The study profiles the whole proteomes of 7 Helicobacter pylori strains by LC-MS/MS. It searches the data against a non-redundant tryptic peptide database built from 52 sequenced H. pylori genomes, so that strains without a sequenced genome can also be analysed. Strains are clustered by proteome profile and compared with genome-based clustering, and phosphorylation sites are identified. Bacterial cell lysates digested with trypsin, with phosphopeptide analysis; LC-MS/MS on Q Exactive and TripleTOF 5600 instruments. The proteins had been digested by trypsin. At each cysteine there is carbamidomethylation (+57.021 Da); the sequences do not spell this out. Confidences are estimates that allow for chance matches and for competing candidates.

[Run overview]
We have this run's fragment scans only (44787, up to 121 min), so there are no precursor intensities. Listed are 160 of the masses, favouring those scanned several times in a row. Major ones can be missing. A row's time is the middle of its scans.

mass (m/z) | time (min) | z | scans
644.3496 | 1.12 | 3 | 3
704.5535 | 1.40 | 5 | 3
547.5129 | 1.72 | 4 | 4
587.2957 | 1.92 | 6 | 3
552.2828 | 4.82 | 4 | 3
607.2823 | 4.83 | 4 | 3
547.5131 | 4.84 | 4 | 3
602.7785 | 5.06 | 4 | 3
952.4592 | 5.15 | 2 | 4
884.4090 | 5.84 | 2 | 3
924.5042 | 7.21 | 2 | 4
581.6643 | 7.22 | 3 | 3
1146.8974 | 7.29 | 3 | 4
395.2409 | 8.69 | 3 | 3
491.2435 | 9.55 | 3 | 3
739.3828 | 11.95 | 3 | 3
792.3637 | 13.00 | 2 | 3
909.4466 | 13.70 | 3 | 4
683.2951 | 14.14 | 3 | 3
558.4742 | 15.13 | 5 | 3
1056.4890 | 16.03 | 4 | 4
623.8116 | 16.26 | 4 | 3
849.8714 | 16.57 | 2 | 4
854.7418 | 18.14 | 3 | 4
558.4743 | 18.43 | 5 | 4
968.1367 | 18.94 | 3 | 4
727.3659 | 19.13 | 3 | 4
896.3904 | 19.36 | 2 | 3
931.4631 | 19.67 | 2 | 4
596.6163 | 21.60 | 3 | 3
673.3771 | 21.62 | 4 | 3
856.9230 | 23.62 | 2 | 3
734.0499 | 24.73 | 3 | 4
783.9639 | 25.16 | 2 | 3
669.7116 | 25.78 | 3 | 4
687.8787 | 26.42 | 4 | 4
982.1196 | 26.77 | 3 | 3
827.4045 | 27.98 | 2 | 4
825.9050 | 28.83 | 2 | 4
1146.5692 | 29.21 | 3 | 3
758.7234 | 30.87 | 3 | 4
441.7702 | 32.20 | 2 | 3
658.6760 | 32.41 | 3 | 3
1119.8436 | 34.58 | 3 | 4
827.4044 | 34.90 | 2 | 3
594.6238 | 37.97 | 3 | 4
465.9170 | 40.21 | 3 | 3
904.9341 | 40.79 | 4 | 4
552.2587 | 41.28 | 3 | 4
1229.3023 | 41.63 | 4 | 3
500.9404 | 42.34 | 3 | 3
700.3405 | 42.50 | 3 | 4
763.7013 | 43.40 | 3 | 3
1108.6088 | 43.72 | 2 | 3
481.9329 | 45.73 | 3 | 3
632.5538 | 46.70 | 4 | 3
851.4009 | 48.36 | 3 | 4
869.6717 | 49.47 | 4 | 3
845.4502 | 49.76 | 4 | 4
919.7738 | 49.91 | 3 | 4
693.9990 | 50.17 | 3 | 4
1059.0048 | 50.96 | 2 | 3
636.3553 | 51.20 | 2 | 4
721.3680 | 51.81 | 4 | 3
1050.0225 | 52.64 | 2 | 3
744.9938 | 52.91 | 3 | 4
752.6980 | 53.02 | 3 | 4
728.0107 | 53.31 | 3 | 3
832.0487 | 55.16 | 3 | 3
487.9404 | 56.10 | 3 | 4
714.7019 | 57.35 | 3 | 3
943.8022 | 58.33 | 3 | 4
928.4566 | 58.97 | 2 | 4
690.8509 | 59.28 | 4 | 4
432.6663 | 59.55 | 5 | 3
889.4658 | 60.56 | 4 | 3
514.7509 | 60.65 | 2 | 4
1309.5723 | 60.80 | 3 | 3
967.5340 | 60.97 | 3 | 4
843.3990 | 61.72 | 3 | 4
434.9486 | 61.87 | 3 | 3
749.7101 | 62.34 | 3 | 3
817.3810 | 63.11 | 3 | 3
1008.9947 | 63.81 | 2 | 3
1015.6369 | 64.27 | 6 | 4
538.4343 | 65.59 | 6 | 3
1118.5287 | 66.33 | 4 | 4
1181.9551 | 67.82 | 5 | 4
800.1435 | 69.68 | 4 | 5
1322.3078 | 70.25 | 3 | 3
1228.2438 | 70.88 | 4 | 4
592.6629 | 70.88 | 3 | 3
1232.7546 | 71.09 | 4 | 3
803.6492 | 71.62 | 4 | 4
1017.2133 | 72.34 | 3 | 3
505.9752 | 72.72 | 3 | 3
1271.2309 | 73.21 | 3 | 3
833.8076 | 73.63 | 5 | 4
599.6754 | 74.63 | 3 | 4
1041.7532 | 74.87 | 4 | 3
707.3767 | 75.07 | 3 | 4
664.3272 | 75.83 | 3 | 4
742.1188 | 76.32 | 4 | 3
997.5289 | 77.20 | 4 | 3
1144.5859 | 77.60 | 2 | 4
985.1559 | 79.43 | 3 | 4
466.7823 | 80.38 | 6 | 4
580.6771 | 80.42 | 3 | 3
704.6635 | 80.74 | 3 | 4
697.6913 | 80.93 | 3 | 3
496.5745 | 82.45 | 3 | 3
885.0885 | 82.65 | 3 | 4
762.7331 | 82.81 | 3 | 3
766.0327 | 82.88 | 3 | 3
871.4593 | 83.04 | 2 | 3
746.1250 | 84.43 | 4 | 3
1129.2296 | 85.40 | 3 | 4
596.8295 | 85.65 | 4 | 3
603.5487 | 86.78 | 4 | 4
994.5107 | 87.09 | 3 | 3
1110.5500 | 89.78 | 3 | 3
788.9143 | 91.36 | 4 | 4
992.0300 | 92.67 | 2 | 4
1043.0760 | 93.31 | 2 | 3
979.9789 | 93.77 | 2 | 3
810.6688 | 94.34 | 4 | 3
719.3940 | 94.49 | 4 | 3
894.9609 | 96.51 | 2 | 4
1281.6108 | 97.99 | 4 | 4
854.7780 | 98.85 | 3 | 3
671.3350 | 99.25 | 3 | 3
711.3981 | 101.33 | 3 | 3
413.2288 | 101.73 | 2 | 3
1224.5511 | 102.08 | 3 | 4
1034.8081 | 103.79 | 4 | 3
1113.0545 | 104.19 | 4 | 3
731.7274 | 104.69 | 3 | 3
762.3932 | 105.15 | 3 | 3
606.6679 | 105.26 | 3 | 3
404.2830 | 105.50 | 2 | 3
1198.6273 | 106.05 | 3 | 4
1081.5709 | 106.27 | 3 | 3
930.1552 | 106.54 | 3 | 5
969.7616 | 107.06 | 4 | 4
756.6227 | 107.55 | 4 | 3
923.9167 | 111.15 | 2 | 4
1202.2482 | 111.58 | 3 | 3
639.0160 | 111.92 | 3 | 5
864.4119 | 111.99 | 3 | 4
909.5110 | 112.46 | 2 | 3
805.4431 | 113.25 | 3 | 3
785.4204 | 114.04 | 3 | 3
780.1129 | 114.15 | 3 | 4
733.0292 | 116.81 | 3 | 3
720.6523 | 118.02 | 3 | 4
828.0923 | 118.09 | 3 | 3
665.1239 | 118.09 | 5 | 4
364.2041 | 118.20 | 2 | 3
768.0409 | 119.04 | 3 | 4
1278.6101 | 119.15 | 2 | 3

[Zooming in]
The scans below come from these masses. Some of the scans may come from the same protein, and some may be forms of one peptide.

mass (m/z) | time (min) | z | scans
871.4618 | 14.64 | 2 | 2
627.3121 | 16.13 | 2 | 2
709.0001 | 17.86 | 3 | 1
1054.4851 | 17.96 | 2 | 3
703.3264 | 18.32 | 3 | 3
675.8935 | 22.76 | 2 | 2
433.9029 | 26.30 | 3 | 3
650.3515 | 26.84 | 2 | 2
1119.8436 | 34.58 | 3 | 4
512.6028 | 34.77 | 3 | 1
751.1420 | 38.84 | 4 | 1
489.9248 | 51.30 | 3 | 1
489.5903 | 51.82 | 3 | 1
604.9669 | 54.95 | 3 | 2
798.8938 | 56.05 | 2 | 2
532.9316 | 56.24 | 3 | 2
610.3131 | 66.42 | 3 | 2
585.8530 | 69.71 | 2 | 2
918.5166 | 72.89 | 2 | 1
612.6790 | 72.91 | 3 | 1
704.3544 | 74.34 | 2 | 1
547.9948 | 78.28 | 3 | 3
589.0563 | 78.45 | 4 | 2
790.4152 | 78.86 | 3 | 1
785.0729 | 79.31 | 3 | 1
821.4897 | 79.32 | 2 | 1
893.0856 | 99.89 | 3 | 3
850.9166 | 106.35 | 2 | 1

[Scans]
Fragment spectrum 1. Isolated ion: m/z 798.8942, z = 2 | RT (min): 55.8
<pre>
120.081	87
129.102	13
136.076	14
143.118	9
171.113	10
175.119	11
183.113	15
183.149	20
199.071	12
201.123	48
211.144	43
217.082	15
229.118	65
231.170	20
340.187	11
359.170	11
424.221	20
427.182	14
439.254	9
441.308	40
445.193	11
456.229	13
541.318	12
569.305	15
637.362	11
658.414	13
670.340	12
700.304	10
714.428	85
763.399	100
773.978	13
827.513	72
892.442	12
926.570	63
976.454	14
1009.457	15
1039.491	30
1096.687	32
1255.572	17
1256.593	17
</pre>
Fragment ions: y3 (424.221) | y6 (763.399) | y7 (892.442) | y10 (1255.572) | b2 (229.118) | y1-H2O (129.102) | a2 (201.123) | int. EPL (340.187) | int. DLSE (445.193) | F immonium (120.081) | Y immonium (136.076)
Rank 1: IDLSEFEPLENYK, confident
Protein: Phosphatidylserine decarboxylase proenzyme (psd, A0A7K1NZ57)

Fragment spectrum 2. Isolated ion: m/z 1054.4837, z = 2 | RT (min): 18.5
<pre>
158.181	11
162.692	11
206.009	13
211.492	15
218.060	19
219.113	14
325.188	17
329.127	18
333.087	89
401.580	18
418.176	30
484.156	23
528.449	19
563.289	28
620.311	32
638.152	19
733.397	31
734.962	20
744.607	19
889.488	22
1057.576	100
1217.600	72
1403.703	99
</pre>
Fragment ions: y5 (563.289) | y6 (620.311) | y7 (733.397) | y9 (889.488) | y11 (1057.576) | y12 (1217.600) | y14 (1403.703) | b2 (218.060) | b3 (333.087) | int. PAGV (325.188) | int. CPA (329.127)
Rank 1: GCDICVSVCPAGVLGMGVEK, probable
Protein: a variant or close relative of 4Fe-4S dicluster domain-containing protein (ECC12_01930, A0A438PWP9)

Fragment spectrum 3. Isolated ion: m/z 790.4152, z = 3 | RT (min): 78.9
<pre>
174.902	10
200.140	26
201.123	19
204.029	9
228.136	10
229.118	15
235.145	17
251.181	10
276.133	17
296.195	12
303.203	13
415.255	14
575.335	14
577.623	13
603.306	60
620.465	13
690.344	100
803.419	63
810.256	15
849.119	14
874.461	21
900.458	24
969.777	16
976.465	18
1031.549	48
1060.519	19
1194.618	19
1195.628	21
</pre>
Fragment ions: y3 (303.203) | y6 (603.306) | y7 (690.344) | y8 (803.419) | y9 (874.461) | y11 (1060.519) | int. LS (201.123) | int. EV (229.118)
Rank 1: EILNPHEVLYVADALSGQDGVK selected as M+2, probable
Protein: Signal recognition particle protein (ffh, P56005)

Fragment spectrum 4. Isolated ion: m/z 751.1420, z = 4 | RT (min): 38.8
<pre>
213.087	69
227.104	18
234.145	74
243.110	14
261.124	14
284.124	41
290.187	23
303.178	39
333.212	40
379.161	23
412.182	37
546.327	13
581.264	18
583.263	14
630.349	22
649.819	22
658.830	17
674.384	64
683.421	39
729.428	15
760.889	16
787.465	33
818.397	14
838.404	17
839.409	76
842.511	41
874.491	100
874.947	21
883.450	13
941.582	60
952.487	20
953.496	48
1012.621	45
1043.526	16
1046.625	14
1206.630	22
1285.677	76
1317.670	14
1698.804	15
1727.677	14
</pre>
Fragment ions: y2 (234.145) | y3 (333.212) | y5 (546.327) | y6 (674.384) | y7 (787.465) | y8 (874.491) | y12 (1285.677) | b9 (1043.526) | b12(2+) (658.830) | b27(3+) (952.487) | b12-H2O(2+) (649.819) | int. PDA (284.124) | int. PDAQ (412.182)
Rank 1: KLGEHYDSITATISSLPDAQSLQNVVSK, probable
Protein: Membrane protein (AA973_00125, A0A1A9H8J1)

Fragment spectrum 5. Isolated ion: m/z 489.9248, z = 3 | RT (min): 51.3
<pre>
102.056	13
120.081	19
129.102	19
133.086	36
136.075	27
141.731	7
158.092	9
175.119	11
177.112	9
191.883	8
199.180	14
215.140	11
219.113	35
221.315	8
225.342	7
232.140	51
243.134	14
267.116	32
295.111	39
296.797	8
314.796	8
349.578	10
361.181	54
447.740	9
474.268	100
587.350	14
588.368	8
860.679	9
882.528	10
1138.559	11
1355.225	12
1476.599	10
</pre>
Fragment ions: y1 (175.119) | y2 (232.140) | y3 (361.181) | y4 (474.268) | y5 (587.350) | b2 (295.111) | y1-NH3 (158.092) | a2 (267.116) | int. TI (215.140) | int. LE (243.134) | E immonium (102.056) | Y immonium (136.075)
Rank 1: YMLLEETILEGR selected as M+1, confident
Protein: 4Fe-4S dicluster domain-containing protein (ECC12_01930, A0A438PWP9)

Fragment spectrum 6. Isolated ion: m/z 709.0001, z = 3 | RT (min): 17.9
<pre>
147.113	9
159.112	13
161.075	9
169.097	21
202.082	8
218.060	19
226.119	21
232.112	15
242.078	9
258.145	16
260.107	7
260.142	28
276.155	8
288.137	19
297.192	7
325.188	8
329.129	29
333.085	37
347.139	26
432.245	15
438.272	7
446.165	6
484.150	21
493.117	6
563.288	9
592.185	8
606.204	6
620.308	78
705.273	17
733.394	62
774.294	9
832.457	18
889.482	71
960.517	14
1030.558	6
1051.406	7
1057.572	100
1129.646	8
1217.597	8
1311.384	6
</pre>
Fragment ions: y1 (147.113) | y2 (276.155) | b2 (218.060) | b3 (333.085) | b4 (446.165) | b5 (606.204) | b6 (705.273) | b9 (1051.406) | y2-H2O (258.145) | b7-H2O (774.294)
Rank 1: GCDICVSVCPAGVLGMGIEK selected as M+3, probable
Protein: 4Fe-4S dicluster domain-containing protein (ECC12_01930, A0A438PWP9)

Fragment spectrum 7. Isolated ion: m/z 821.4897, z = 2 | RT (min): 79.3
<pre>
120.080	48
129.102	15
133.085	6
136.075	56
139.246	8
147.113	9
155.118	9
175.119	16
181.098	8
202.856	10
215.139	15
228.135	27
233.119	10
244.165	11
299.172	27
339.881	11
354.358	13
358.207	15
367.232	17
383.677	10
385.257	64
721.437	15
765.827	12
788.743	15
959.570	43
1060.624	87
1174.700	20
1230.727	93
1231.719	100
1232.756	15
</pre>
Fragment ions: y1 (175.119) | y3 (385.257) | y8 (959.570) | y9 (1060.624) | y11 (1230.727) | b3 (228.135) | b4 (299.172) | int. IT (215.139) | Y immonium (136.075)
Rank 1: GGIALGITYQLGLPLR, probable
Protein: Signal recognition particle protein (ffh, P56005)

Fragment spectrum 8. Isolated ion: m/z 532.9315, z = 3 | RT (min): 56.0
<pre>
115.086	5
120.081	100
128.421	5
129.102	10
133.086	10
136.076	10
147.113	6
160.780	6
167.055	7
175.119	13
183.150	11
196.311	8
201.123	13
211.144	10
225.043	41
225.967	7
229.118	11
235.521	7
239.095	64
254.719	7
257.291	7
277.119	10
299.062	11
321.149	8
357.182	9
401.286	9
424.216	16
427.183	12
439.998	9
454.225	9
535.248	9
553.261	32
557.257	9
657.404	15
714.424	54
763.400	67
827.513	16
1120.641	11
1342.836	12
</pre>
Same neutral mass as scan 1, in a different charge state and at about the same time. The peaks in common include that scan's b2, y3 and y6.
Fragment ions: y1 (147.113) | y3 (424.216) | y4 (553.261) | y6 (763.400) | b2 (229.118) | y1-H2O (129.102) | y4-H2O (535.248) | a2 (201.123) | F immonium (120.081) | Y immonium (136.076)
Rank 1: IDLSEFEPLENYK, probable
Protein: Phosphatidylserine decarboxylase proenzyme (psd, A0A7K1NZ57)

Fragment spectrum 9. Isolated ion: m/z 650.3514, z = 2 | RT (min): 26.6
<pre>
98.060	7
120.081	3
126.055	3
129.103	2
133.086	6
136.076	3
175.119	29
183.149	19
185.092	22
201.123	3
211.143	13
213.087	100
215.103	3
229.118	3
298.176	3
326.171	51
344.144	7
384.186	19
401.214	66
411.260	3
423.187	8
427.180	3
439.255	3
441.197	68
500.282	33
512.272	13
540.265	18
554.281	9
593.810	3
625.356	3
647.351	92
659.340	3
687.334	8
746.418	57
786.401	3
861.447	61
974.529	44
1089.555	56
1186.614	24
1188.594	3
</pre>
Fragment ions: y1 (175.119) | y3 (401.214) | y4 (500.282) | y5 (647.351) | y6 (746.418) | y7 (861.447) | y8 (974.529) | y9 (1089.555) | y10 (1186.614) | y10(2+) (593.810) | b2 (211.143) | b3 (326.171) | b4 (439.255) | b5 (554.281) | y3-NH3 (384.186) | a2 (183.149) | a3 (298.176) | a4 (411.260) | int. PD-CO (185.092) | int. DL-CO (201.123) | int. PD (213.087) | int. DV (215.103) | int. DL (229.118) | int. DLD (344.144) | int. PDLD (441.197) | int. PDLDV (540.265) | int. PDLDVF (687.334) | F immonium (120.081)
Rank 1: IPDLDVFVPER, confident
Protein: Signal recognition particle protein (ffh, P56005)

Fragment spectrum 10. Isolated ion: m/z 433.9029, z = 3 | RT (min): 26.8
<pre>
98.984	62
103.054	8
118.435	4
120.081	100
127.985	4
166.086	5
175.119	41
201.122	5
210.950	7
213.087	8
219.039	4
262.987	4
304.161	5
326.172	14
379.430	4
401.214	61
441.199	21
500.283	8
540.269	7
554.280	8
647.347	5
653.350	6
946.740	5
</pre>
Same neutral mass as scan 9, at another charge and at about the same time. Shared peaks include scan 9's b3, b5, y1, y3, y4 and y5.
Fragment ions: y1 (175.119) | y2 (304.161) | y3 (401.214) | y4 (500.283) | y5 (647.347) | b3 (326.172) | b5 (554.280) | b6 (653.350) | int. PD (213.087) | int. PDLD (441.199) | int. PDLDV (540.269) | F immonium (120.081)
Rank 1: IPDLDVFVPER, confident
Protein: Signal recognition particle protein (ffh, P56005)

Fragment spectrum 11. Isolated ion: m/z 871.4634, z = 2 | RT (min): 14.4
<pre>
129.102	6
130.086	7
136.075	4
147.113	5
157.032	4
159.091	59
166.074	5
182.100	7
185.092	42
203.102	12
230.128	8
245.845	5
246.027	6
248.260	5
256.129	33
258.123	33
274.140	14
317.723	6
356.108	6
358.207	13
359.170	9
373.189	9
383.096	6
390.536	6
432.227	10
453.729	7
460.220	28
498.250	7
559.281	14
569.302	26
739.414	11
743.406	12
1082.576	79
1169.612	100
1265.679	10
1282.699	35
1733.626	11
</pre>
Fragment ions: y1 (147.113) | y3 (358.207) | y5 (559.281) | y7 (743.406) | y10 (1082.576) | y11 (1169.612) | y12 (1282.699) | b2 (203.102) | b3 (274.140) | b4 (460.220) | y1-H2O (129.102) | y1-NH3 (130.086) | y12-NH3 (1265.679) | b2-H2O (185.092) | b3-H2O (256.129) | a4 (432.227) | int. AW-CO (230.128) | int. AW (258.123) | int. TAW (359.170) | W immonium (159.091)
Rank 1: TTAWLSPIEAINSPNK, confident
Protein: Cytochrome c biogenesis protein CcsA (ccsA, A0AAE7AP74)

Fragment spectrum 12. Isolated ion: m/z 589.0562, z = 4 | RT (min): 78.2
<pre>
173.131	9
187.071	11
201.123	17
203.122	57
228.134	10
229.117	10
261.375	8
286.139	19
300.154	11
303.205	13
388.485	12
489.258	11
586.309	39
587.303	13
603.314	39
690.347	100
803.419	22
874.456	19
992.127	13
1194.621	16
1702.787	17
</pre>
Fragment ions: y3 (303.205) | y6 (603.314) | y8 (803.419) | y9 (874.456) | b2 (229.117) | b6 (690.347) | b10 (1194.621) | a2 (201.123) | int. AD (187.071) | int. LN (228.134) | int. VAD (286.139) | int. DAL (300.154)
Rank 1: EVLNPHEVLYVADALSGQDGVK, probable
Protein: a variant or close relative of Signal recognition particle protein (ffh, P56005)

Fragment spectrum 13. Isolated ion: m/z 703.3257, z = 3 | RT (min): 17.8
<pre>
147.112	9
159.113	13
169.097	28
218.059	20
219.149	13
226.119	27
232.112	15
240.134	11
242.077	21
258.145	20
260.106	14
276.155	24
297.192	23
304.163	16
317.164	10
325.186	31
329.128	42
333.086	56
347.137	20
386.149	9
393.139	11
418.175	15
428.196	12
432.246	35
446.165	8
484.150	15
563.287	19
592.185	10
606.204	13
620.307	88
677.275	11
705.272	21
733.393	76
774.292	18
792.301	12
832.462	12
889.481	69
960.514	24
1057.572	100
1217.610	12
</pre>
Same neutral mass as scan 2, in a different charge state. The peaks in common include that scan's b2, b3, y5, y6, y7, y9, y11 and y12.
Fragment ions: y1 (147.112) | y2 (276.155) | y4 (432.246) | y5 (563.287) | y6 (620.307) | y7 (733.393) | y8 (832.462) | y9 (889.481) | y10 (960.514) | y11 (1057.572) | y12 (1217.610) | b2 (218.059) | b3 (333.086) | b4 (446.165) | b5 (606.204) | b6 (705.272) | b7 (792.301) | y2-H2O (258.145) | b7-H2O (774.292) | a4 (418.175) | a6 (677.275) | int. PA (169.097) | int. PAG (226.119) | int. CV-CO (232.112) | int. CV (260.106) | int. PAGV (325.186) | int. CPA (329.128) | int. CVS (347.137) | int. CPAG (386.149) | int. VCPA (428.196)
Rank 1: GCDICVSVCPAGVLGMGVEK, confident
Protein: a variant or close relative of 4Fe-4S dicluster domain-containing protein (ECC12_01930, A0A438PWP9)

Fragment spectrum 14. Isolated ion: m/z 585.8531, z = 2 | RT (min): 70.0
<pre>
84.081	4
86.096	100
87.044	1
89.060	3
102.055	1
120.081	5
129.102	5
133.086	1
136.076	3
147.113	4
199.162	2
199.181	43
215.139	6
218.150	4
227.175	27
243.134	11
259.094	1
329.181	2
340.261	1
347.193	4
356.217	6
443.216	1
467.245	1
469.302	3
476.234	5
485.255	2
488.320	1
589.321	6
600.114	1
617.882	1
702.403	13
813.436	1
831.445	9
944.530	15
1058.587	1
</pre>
Fragment ions: y1 (147.113) | y2 (218.150) | y3 (347.193) | y4 (476.234) | y5 (589.321) | y6 (702.403) | y7 (831.445) | y8 (944.530) | b2 (227.175) | b3 (340.261) | b4 (469.302) | y1-H2O (129.102) | y3-H2O (329.181) | y7-H2O (813.436) | a2 (199.181) | int. LE-CO (215.139) | int. LE (243.134) | int. EE (259.094) | int. LLE (356.217) | int. LEEA (443.216) | K-NH3 immonium (84.081) | L/I immonium (86.096) | E immonium (102.055)
Rank 1: LLLELLEEAK, confident
Protein: Protease HtpX homolog (htpX, Q9ZKS4)

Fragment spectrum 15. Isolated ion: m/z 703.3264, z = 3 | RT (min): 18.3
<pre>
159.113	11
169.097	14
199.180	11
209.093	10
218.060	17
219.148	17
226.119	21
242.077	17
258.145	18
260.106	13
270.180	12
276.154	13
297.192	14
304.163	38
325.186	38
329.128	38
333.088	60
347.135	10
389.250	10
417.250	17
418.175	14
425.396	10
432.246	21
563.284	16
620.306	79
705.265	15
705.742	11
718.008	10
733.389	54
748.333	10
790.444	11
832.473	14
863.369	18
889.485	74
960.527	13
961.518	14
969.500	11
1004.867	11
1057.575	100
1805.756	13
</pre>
The same precursor as scan 13. Recurring here: scan 13's y4, y5, y6, y7, y8, y9, y10 and y11.
Fragment ions: y2 (276.154) | y4 (432.246) | y5 (563.284) | y6 (620.306) | y7 (733.389) | y8 (832.473) | y9 (889.485) | y10 (960.527) | y11 (1057.575) | b2 (218.060) | b3 (333.088) | b6 (705.265) | y2-H2O (258.145) | int. PA (169.097) | int. PAG (226.119) | int. CV (260.106) | int. GVL (270.180) | int. PAGV (325.186) | int. CPA (329.128)
Rank 1: GCDICVSVCPAGVLGMGVEK, confident
Protein: a variant or close relative of 4Fe-4S dicluster domain-containing protein (ECC12_01930, A0A438PWP9)

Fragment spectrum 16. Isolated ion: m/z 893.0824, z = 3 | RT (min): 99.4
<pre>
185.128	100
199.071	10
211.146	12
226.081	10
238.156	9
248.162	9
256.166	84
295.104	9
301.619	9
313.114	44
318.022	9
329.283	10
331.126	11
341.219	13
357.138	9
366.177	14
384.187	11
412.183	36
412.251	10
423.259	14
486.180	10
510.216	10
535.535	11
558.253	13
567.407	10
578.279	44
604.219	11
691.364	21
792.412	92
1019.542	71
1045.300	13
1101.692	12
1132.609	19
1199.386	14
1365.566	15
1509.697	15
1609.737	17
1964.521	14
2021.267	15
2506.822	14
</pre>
Fragment ions: y2 (248.162) | y5 (578.279) | y6 (691.364) | y7 (792.412) | y9 (1019.542) | b3 (331.126) | b5 (558.253) | b2-H2O (226.081) | b3-H2O (313.114) | b4-H2O (412.183) | int. LNI (341.219)
Rank 1: ENSVQSSFESADTYLNITLNDTTK, probable
Protein: a variant or close relative of Cytochrome c biogenesis protein CcsA (ccsA, A0AAE7AP74)

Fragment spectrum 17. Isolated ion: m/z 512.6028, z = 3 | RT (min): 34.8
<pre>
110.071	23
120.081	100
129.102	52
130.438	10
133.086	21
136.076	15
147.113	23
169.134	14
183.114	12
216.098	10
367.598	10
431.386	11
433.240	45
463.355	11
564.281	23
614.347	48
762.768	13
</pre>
Fragment ions: y1 (147.113) | y4 (433.240) | y5 (564.281) | b6 (614.347) | y1-H2O (129.102)
Rank 1: KGISDLMNLMSQAK, probable
Protein: Signal recognition particle protein (ffh, P56005)

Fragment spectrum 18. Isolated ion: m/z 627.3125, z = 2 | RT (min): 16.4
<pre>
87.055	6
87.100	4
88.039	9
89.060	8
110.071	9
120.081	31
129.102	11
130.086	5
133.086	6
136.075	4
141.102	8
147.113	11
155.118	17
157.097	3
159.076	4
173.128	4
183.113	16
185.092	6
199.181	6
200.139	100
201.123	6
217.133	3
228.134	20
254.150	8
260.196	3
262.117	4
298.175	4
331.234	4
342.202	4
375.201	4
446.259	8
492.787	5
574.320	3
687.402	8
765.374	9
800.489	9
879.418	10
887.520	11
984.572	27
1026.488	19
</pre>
Fragment ions: y1 (147.113) | y2 (260.196) | y3 (331.234) | y4 (446.259) | y7 (765.374) | y8 (879.418) | y9 (1026.488) | b2 (228.134) | b3 (375.201) | y1-H2O (129.102) | y1-NH3 (130.086) | a1 (87.055) | a2 (200.139) | int. FN (262.117) | D immonium (88.039) | F immonium (120.081)
Rank 1: NIFNGFDDALK, confident
Protein: Cytochrome c biogenesis protein CcsA (ccsA, A0AAE7AP74)

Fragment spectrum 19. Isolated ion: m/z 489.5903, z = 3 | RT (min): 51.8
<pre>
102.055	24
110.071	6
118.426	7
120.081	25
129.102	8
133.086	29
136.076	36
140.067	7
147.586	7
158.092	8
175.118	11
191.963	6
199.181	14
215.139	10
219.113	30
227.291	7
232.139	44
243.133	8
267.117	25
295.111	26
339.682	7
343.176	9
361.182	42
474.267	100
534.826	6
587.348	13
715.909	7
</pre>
Fragment ions: y1 (175.118) | y2 (232.139) | y3 (361.182) | y4 (474.267) | y5 (587.348) | b2 (295.111) | y1-NH3 (158.092) | y3-H2O (343.176) | a2 (267.117) | int. TI (215.139) | int. LE (243.133) | E immonium (102.055) | Y immonium (136.076)
Rank 1: YMLLEETILEGR, confident
Protein: 4Fe-4S dicluster domain-containing protein (ECC12_01930, A0A438PWP9)

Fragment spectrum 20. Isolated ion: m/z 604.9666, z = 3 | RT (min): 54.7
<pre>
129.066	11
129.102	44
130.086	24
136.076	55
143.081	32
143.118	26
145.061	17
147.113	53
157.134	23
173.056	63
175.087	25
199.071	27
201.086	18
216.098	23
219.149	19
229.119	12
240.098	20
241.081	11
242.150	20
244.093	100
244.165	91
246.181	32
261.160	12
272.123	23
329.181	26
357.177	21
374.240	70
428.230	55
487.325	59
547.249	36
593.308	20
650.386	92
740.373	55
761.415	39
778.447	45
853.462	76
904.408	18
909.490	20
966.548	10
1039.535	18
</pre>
Fragment ions: y1 (147.113) | y2 (246.181) | y4 (374.240) | y5 (487.325) | y5(2+) (244.165) | y6 (650.386) | y7 (778.447) | y8 (909.490) | b2 (143.081) | b3 (272.123) | b5 (547.249) | b8 (904.408) | y1-H2O (129.102) | y1-NH3 (130.086) | y7-NH3 (761.415) | int. GA (129.066) | int. AE (201.086) | int. VE (229.119) | int. LGA (242.150) | Y immonium (136.076)
Rank 1: AAEQFVEEMQYLGAVK, confident
Protein: Flagellar motor switch protein FliG (fliG, A0A7K1NYP5)

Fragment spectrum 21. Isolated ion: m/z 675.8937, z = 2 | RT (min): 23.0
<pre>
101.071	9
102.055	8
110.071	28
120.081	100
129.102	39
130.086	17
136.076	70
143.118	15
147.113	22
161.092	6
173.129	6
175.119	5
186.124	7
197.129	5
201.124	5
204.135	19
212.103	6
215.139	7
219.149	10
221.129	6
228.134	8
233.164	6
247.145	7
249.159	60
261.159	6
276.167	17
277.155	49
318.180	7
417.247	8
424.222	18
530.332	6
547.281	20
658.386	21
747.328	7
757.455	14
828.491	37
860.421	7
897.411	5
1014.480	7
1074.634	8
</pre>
Fragment ions: y1 (147.113) | y2 (204.135) | y4 (417.247) | y5 (530.332) | y7 (658.386) | y8 (757.455) | y9 (828.491) | y11 (1074.634) | b2 (277.155) | b3 (424.222) | y1-H2O (129.102) | y1-NH3 (130.086) | y2-H2O (186.124) | a2 (249.159) | int. FV-CO (219.149) | int. LN (228.134) | int. FV (247.145) | int. FVA (318.180) | F immonium (120.081) | Y immonium (136.076)
Rank 1: LYFVAVGALNVGK, confident
Protein: Phosphatidylserine decarboxylase proenzyme (psd, A0A7K1NZ57)

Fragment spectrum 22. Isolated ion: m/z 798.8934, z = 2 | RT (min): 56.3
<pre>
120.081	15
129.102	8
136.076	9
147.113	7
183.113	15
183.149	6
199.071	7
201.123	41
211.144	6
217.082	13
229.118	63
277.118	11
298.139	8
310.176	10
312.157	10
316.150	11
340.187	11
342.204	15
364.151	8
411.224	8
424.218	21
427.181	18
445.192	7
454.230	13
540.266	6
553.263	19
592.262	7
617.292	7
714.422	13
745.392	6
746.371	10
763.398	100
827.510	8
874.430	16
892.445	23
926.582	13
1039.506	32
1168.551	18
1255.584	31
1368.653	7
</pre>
The same neutral mass as scan 8, in a different charge state and at about the same time. Shared peaks include scan 8's b2, y1, y3, y4 and y6.
Fragment ions: y1 (147.113) | y2 (310.176) | y3 (424.218) | y4 (553.263) | y6 (763.398) | y7 (892.445) | y8 (1039.506) | y9 (1168.551) | y10 (1255.584) | b2 (229.118) | b3 (342.204) | y1-H2O (129.102) | y6-H2O (745.392) | y6-NH3 (746.371) | y7-H2O (874.430) | b4-H2O (411.224) | b5-H2O (540.266) | a2 (201.123) | int. PL-CO (183.149) | int. SE-H2O (199.071) | int. PL (211.144) | int. SE (217.082) | int. EF (277.118) | int. DLS-H2O (298.139) | int. DLS (316.150) | int. EPL (340.187) | int. SEF (364.151) | int. DLSE (445.192) | int. PLEN (454.230) | int. PLENY (617.292) | F immonium (120.081) | Y immonium (136.076)
Rank 1: IDLSEFEPLENYK, confident
Protein: Phosphatidylserine decarboxylase proenzyme (psd, A0A7K1NZ57)

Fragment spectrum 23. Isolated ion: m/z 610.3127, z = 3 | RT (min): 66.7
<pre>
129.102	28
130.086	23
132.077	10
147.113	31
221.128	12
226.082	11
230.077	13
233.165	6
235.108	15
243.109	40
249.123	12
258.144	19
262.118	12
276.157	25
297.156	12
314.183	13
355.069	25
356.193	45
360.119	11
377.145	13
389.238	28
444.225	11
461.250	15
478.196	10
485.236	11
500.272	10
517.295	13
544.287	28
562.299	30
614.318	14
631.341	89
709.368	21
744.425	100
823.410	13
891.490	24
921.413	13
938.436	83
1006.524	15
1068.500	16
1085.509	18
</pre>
Fragment ions: y1 (147.113) | y2 (276.157) | y3 (389.238) | y4 (517.295) | y5 (631.341) | y6 (744.425) | y7 (891.490) | y8 (1006.524) | b3 (314.183) | b4 (461.250) | b5 (562.299) | b6 (709.368) | b7 (823.410) | b8 (938.436) | b9 (1085.509) | y1-H2O (129.102) | y1-NH3 (130.086) | y2-H2O (258.144) | y4-NH3 (500.272) | y5-NH3 (614.318) | b3-NH3 (297.156) | b4-NH3 (444.225) | b5-H2O (544.287) | b8-NH3 (921.413) | int. FT-CO (221.128) | int. ND (230.077) | int. NQ (243.109) | int. FT (249.123) | int. FN (262.118) | int. LNQ (356.193) | int. FND (377.145) | int. TFND (478.196) | int. NQIE (485.236)
Rank 1: KGQFTFNDFLNQIEK, confident
Protein: Signal recognition particle protein (ffh, P56005)

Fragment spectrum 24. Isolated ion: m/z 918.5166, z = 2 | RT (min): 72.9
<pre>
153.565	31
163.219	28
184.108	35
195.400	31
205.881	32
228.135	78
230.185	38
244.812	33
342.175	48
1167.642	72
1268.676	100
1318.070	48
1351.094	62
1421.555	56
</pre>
Fragment ions: y10 (1167.642) | y11 (1268.676) | b2 (228.135) | b3 (342.175)
Rank 1: LNNLLTSYSTLNTLIR, probable
Protein: Membrane protein (AA973_00125, A0A1A9H8J1)

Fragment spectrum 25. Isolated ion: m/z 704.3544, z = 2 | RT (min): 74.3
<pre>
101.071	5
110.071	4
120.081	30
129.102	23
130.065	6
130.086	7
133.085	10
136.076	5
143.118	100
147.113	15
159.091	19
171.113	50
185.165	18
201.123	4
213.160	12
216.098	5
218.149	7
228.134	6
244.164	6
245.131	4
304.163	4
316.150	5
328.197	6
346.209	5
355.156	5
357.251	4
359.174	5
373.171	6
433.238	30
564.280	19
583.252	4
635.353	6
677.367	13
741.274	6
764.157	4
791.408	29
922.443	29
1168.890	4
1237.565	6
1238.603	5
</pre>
Against scan 17, this peptide measures about 128.09 Da lighter. Shared peaks include that scan's y1, y4 and y5.
Fragment ions: y1 (147.113) | y2 (218.149) | y3 (346.209) | y4 (433.238) | y5 (564.280) | y6 (677.367) | y7 (791.408) | y8 (922.443) | b2 (171.113) | b4 (373.171) | y1-H2O (129.102) | y1-NH3 (130.086) | y2-NH3 (201.123) | y3-H2O (328.197) | b4-H2O (355.156) | a2 (143.118) | int. SQ (216.098) | int. NL (228.134) | int. LM (245.131) | int. ISD (316.150) | int. LMN (359.174) | Q immonium (101.071)
Rank 1: GISDLMNLMSQAK, confident
Protein: Signal recognition particle protein (ffh, P56005)

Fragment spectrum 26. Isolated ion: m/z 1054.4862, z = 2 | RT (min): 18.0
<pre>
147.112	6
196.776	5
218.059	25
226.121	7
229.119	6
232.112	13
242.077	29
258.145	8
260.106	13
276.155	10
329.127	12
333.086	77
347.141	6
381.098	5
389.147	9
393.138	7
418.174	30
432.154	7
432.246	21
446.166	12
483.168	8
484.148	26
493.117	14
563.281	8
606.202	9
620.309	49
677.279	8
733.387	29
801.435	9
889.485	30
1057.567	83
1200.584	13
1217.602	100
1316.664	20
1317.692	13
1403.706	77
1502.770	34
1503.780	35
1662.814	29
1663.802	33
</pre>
The same neutral mass as scan 15, at another charge and at about the same time. Recurring here: that scan's b3, y2, y4, y5, y6, y7, y9 and y11.
Fragment ions: y1 (147.112) | y2 (276.155) | y4 (432.246) | y5 (563.281) | y6 (620.309) | y7 (733.387) | y9 (889.485) | y11 (1057.567) | y12 (1217.602) | y13 (1316.664) | y14 (1403.706) | y15 (1502.770) | y16 (1662.814) | b2 (218.059) | b3 (333.086) | b4 (446.166) | b5 (606.202) | y2-H2O (258.145) | y12-NH3 (1200.584) | a4 (418.174) | int. PAG (226.121) | int. DI (229.119) | int. CV-CO (232.112) | int. CV (260.106) | int. CPA (329.127) | int. CVS (347.141) | int. CDI (389.147) | y15 13C (1503.780)
Rank 1: GCDICVSVCPAGVLGMGVEK, confident
Protein: a variant or close relative of 4Fe-4S dicluster domain-containing protein (ECC12_01930, A0A438PWP9)

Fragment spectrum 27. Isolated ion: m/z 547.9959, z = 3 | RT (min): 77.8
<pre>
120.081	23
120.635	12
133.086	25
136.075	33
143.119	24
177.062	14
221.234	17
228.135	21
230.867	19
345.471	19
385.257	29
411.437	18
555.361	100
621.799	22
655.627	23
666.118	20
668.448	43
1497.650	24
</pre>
Fragment ions: y3 (385.257) | y5 (555.361) | y6 (668.448) | b3 (228.135) | Y immonium (136.075)
Rank 1: GGIALGITYQLGLPLR, probable
Protein: Signal recognition particle protein (ffh, P56005)

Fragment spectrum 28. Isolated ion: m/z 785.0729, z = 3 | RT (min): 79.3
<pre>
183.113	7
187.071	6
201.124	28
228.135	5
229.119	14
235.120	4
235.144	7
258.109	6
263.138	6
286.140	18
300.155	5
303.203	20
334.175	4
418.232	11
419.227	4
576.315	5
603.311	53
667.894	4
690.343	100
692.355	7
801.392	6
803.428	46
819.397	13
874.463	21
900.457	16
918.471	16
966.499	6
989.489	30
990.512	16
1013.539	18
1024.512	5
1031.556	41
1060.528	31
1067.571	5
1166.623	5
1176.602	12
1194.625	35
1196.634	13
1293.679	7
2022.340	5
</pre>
The same neutral mass as scan 12, at another charge. The peaks in common include scan 12's b2, b10, y3, y6, y8 and y9.
Fragment ions: y3 (303.203) | y4 (418.232) | y6 (603.311) | y7 (690.343) | y8 (803.428) | y9 (874.463) | y10 (989.489) | y11 (1060.528) | b2 (229.119) | b7 (819.397) | b8 (918.471) | b9 (1031.556) | b10 (1194.625) | b11 (1293.679) | b7-H2O (801.392) | b8-H2O (900.457) | b9-H2O (1013.539) | b10-H2O (1176.602) | a2 (201.124) | a10 (1166.623) | int. AD (187.071) | int. LN (228.135) | int. PH (235.120) | int. YV-CO (235.144) | int. ADA (258.109) | int. YV (263.138) | int. VAD (286.140) | int. DAL (300.155) | int. YVA (334.175) | int. PHEVL (576.315)
Rank 1: EVLNPHEVLYVADALSGQDGVK, confident
Protein: a variant or close relative of Signal recognition particle protein (ffh, P56005)

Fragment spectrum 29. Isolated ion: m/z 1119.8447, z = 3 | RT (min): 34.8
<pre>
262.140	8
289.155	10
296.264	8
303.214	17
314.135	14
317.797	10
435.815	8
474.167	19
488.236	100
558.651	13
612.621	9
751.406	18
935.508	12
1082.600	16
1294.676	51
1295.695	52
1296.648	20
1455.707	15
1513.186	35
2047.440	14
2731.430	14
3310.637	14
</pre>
Fragment ions: y2 (303.214) | y6 (751.406) | y9 (1082.600) | y11 (1294.676) | int. PES (314.135) | int. PESC (474.167)
Rank 1: VAYPESCIGCVQCELHCPDFAIYVADRK, possible
Protein: 4Fe-4S dicluster domain-containing protein (ECC12_01930, A0A438PWP9), if the peptide is right

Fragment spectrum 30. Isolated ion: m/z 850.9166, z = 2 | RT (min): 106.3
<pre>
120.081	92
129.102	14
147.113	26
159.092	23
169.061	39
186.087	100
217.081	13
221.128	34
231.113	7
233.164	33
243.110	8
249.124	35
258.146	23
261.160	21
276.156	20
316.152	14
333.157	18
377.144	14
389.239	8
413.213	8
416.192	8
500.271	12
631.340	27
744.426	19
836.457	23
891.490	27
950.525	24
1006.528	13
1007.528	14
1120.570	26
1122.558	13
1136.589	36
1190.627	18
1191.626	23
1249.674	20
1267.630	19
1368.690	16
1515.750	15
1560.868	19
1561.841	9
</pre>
Compared with scan 23, this peptide measures about 128.10 Da lighter. The peaks in common include that scan's y1, y2, y3, y5, y6, y7 and y8. Moved by the same mass: scan 23's b3 to 186.087 (b2 here), b4 to 333.157 (b3 here).
Fragment ions: y1 (147.113) | y2 (276.156) | y3 (389.239) | y5 (631.340) | y6 (744.426) | y7 (891.490) | y8 (1006.528) | y9 (1120.570) | y10 (1267.630) | y11 (1368.690) | y12 (1515.750) | b2 (186.087) | b3 (333.157) | y1-H2O (129.102) | y2-H2O (258.146) | y4-NH3 (500.271) | b2-NH3 (169.061) | b4-H2O (416.192) | int. FT-CO (221.128) | int. FT-H2O (231.113) | int. FL-CO (233.164) | int. NQ (243.110) | int. FT (249.124) | int. FL (261.160) | int. FND (377.144) | F immonium (120.081) | y8 13C (1007.528)
Rank 1: GQFTFNDFLNQIEK, confident
Protein: Signal recognition particle protein (ffh, P56005)

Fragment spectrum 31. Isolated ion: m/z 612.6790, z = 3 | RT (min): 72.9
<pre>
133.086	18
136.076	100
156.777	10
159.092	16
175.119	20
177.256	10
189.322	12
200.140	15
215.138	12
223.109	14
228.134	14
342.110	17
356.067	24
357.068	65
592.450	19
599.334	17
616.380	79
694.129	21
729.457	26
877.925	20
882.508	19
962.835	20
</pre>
Fragment ions: y1 (175.119) | y5 (616.380) | y6 (729.457) | b2 (228.134) | a2 (200.140) | int. LT (215.138) | Y immonium (136.076)
Rank 1: LNNLLTSYSTLNTLIR, probable
Protein: Membrane protein (AA973_00125, A0A1A9H8J1)

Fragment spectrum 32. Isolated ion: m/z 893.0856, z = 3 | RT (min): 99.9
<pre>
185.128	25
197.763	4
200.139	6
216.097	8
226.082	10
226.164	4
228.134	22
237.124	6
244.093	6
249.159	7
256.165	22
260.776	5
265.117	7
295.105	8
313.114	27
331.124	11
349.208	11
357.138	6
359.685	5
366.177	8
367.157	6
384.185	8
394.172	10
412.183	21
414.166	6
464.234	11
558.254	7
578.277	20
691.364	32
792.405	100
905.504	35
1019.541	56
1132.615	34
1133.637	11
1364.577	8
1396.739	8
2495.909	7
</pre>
The same precursor as scan 16. Shared peaks include scan 16's b3, b5, y5, y6, y7 and y9.
Fragment ions: y3 (349.208) | y4 (464.234) | y5 (578.277) | y6 (691.364) | y7 (792.405) | y8 (905.504) | y9 (1019.541) | y10 (1132.615) | y12 (1396.739) | b2 (244.093) | b3 (331.124) | b5 (558.254) | b2-H2O (226.082) | b3-H2O (313.114) | b4-H2O (412.183) | b13-H2O (1364.577) | a2 (216.097) | int. VQ-CO (200.139) | int. VQ (228.134) | int. TY-CO (237.124) | int. TY (265.117)
Rank 1: ENSVQSSFESADTYLNITLNDTTK, confident
Protein: a variant or close relative of Cytochrome c biogenesis protein CcsA (ccsA, A0AAE7AP74)

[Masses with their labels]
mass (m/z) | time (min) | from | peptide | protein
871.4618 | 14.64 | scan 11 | TTAWLSPIEAINSPNK | ccsA
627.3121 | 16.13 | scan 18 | NIFNGFDDALK | ccsA
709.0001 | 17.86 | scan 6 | GCDICVSVCPAGVLGMGIEK selected as M+3 | 4Fe-4S dicluster domain-containing protein (A0A438PWP9)
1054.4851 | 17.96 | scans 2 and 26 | GCDICVSVCPAGVLGMGVEK | a variant or close relative of 4Fe-4S dicluster domain-containing protein (A0A438PWP9)
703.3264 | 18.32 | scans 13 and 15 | GCDICVSVCPAGVLGMGVEK | a variant or close relative of 4Fe-4S dicluster domain-containing protein (A0A438PWP9)
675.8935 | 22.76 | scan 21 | LYFVAVGALNVGK | psd
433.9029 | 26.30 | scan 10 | IPDLDVFVPER | ffh
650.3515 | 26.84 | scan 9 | IPDLDVFVPER | ffh
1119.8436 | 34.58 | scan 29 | VAYPESCIGCVQCELHCPDFAIYVADRK (uncertain) | 4Fe-4S dicluster domain-containing protein (A0A438PWP9), if the peptide is right
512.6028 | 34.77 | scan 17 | KGISDLMNLMSQAK | ffh
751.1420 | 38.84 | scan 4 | KLGEHYDSITATISSLPDAQSLQNVVSK | Membrane protein (A0A1A9H8J1)
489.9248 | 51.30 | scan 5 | YMLLEETILEGR selected as M+1 | 4Fe-4S dicluster domain-containing protein (A0A438PWP9)
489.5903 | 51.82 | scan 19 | YMLLEETILEGR | 4Fe-4S dicluster domain-containing protein (A0A438PWP9)
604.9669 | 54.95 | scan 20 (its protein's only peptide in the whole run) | AAEQFVEEMQYLGAVK | fliG (rests on one peptide)
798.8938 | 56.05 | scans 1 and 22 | IDLSEFEPLENYK | psd
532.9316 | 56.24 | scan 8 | IDLSEFEPLENYK | psd
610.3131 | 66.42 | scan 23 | KGQFTFNDFLNQIEK | ffh
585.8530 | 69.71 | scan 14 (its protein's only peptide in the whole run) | LLLELLEEAK | htpX (rests on one peptide)
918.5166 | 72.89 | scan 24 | LNNLLTSYSTLNTLIR | Membrane protein (A0A1A9H8J1)
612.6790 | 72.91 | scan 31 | LNNLLTSYSTLNTLIR | Membrane protein (A0A1A9H8J1)
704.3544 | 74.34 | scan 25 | GISDLMNLMSQAK | ffh
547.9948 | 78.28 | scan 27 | GGIALGITYQLGLPLR | ffh
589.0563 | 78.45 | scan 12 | EVLNPHEVLYVADALSGQDGVK | a variant or close relative of ffh
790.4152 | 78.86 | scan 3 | EILNPHEVLYVADALSGQDGVK selected as M+2 | ffh
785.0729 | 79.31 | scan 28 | EVLNPHEVLYVADALSGQDGVK | a variant or close relative of ffh
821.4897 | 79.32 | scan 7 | GGIALGITYQLGLPLR | ffh
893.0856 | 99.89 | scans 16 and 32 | ENSVQSSFESADTYLNITLNDTTK | a variant or close relative of ccsA
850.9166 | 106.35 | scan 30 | GQFTFNDFLNQIEK | ffh

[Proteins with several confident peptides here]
- Scans 1, 8, 21 and 22: 2 peptides of Phosphatidylserine decarboxylase proenzyme (psd, A0A7K1NZ57). These scans cover residues 38-50 and 182-194 of its 267 residues.
- Scans 2, 5, 6, 13, 15, 19 and 26: 3 peptides of 4Fe-4S dicluster domain-containing protein (ECC12_01930, A0A438PWP9) or of its close relatives. Scan 29 may belong here too.
- Scans 3, 7, 9, 10, 12, 17, 23, 25, 27, 28 and 30: 8 peptides of Signal recognition particle protein (ffh, P56005) or of its close relatives.
- Scans 4, 24 and 31: 2 peptides of Membrane protein (AA973_00125, A0A1A9H8J1). These scans cover residues 56-71 and 451-478 of its 703 residues.
- Scans 11, 16, 18 and 32: 3 peptides of Cytochrome c biogenesis protein CcsA (ccsA, A0AAE7AP74) or of its close relatives.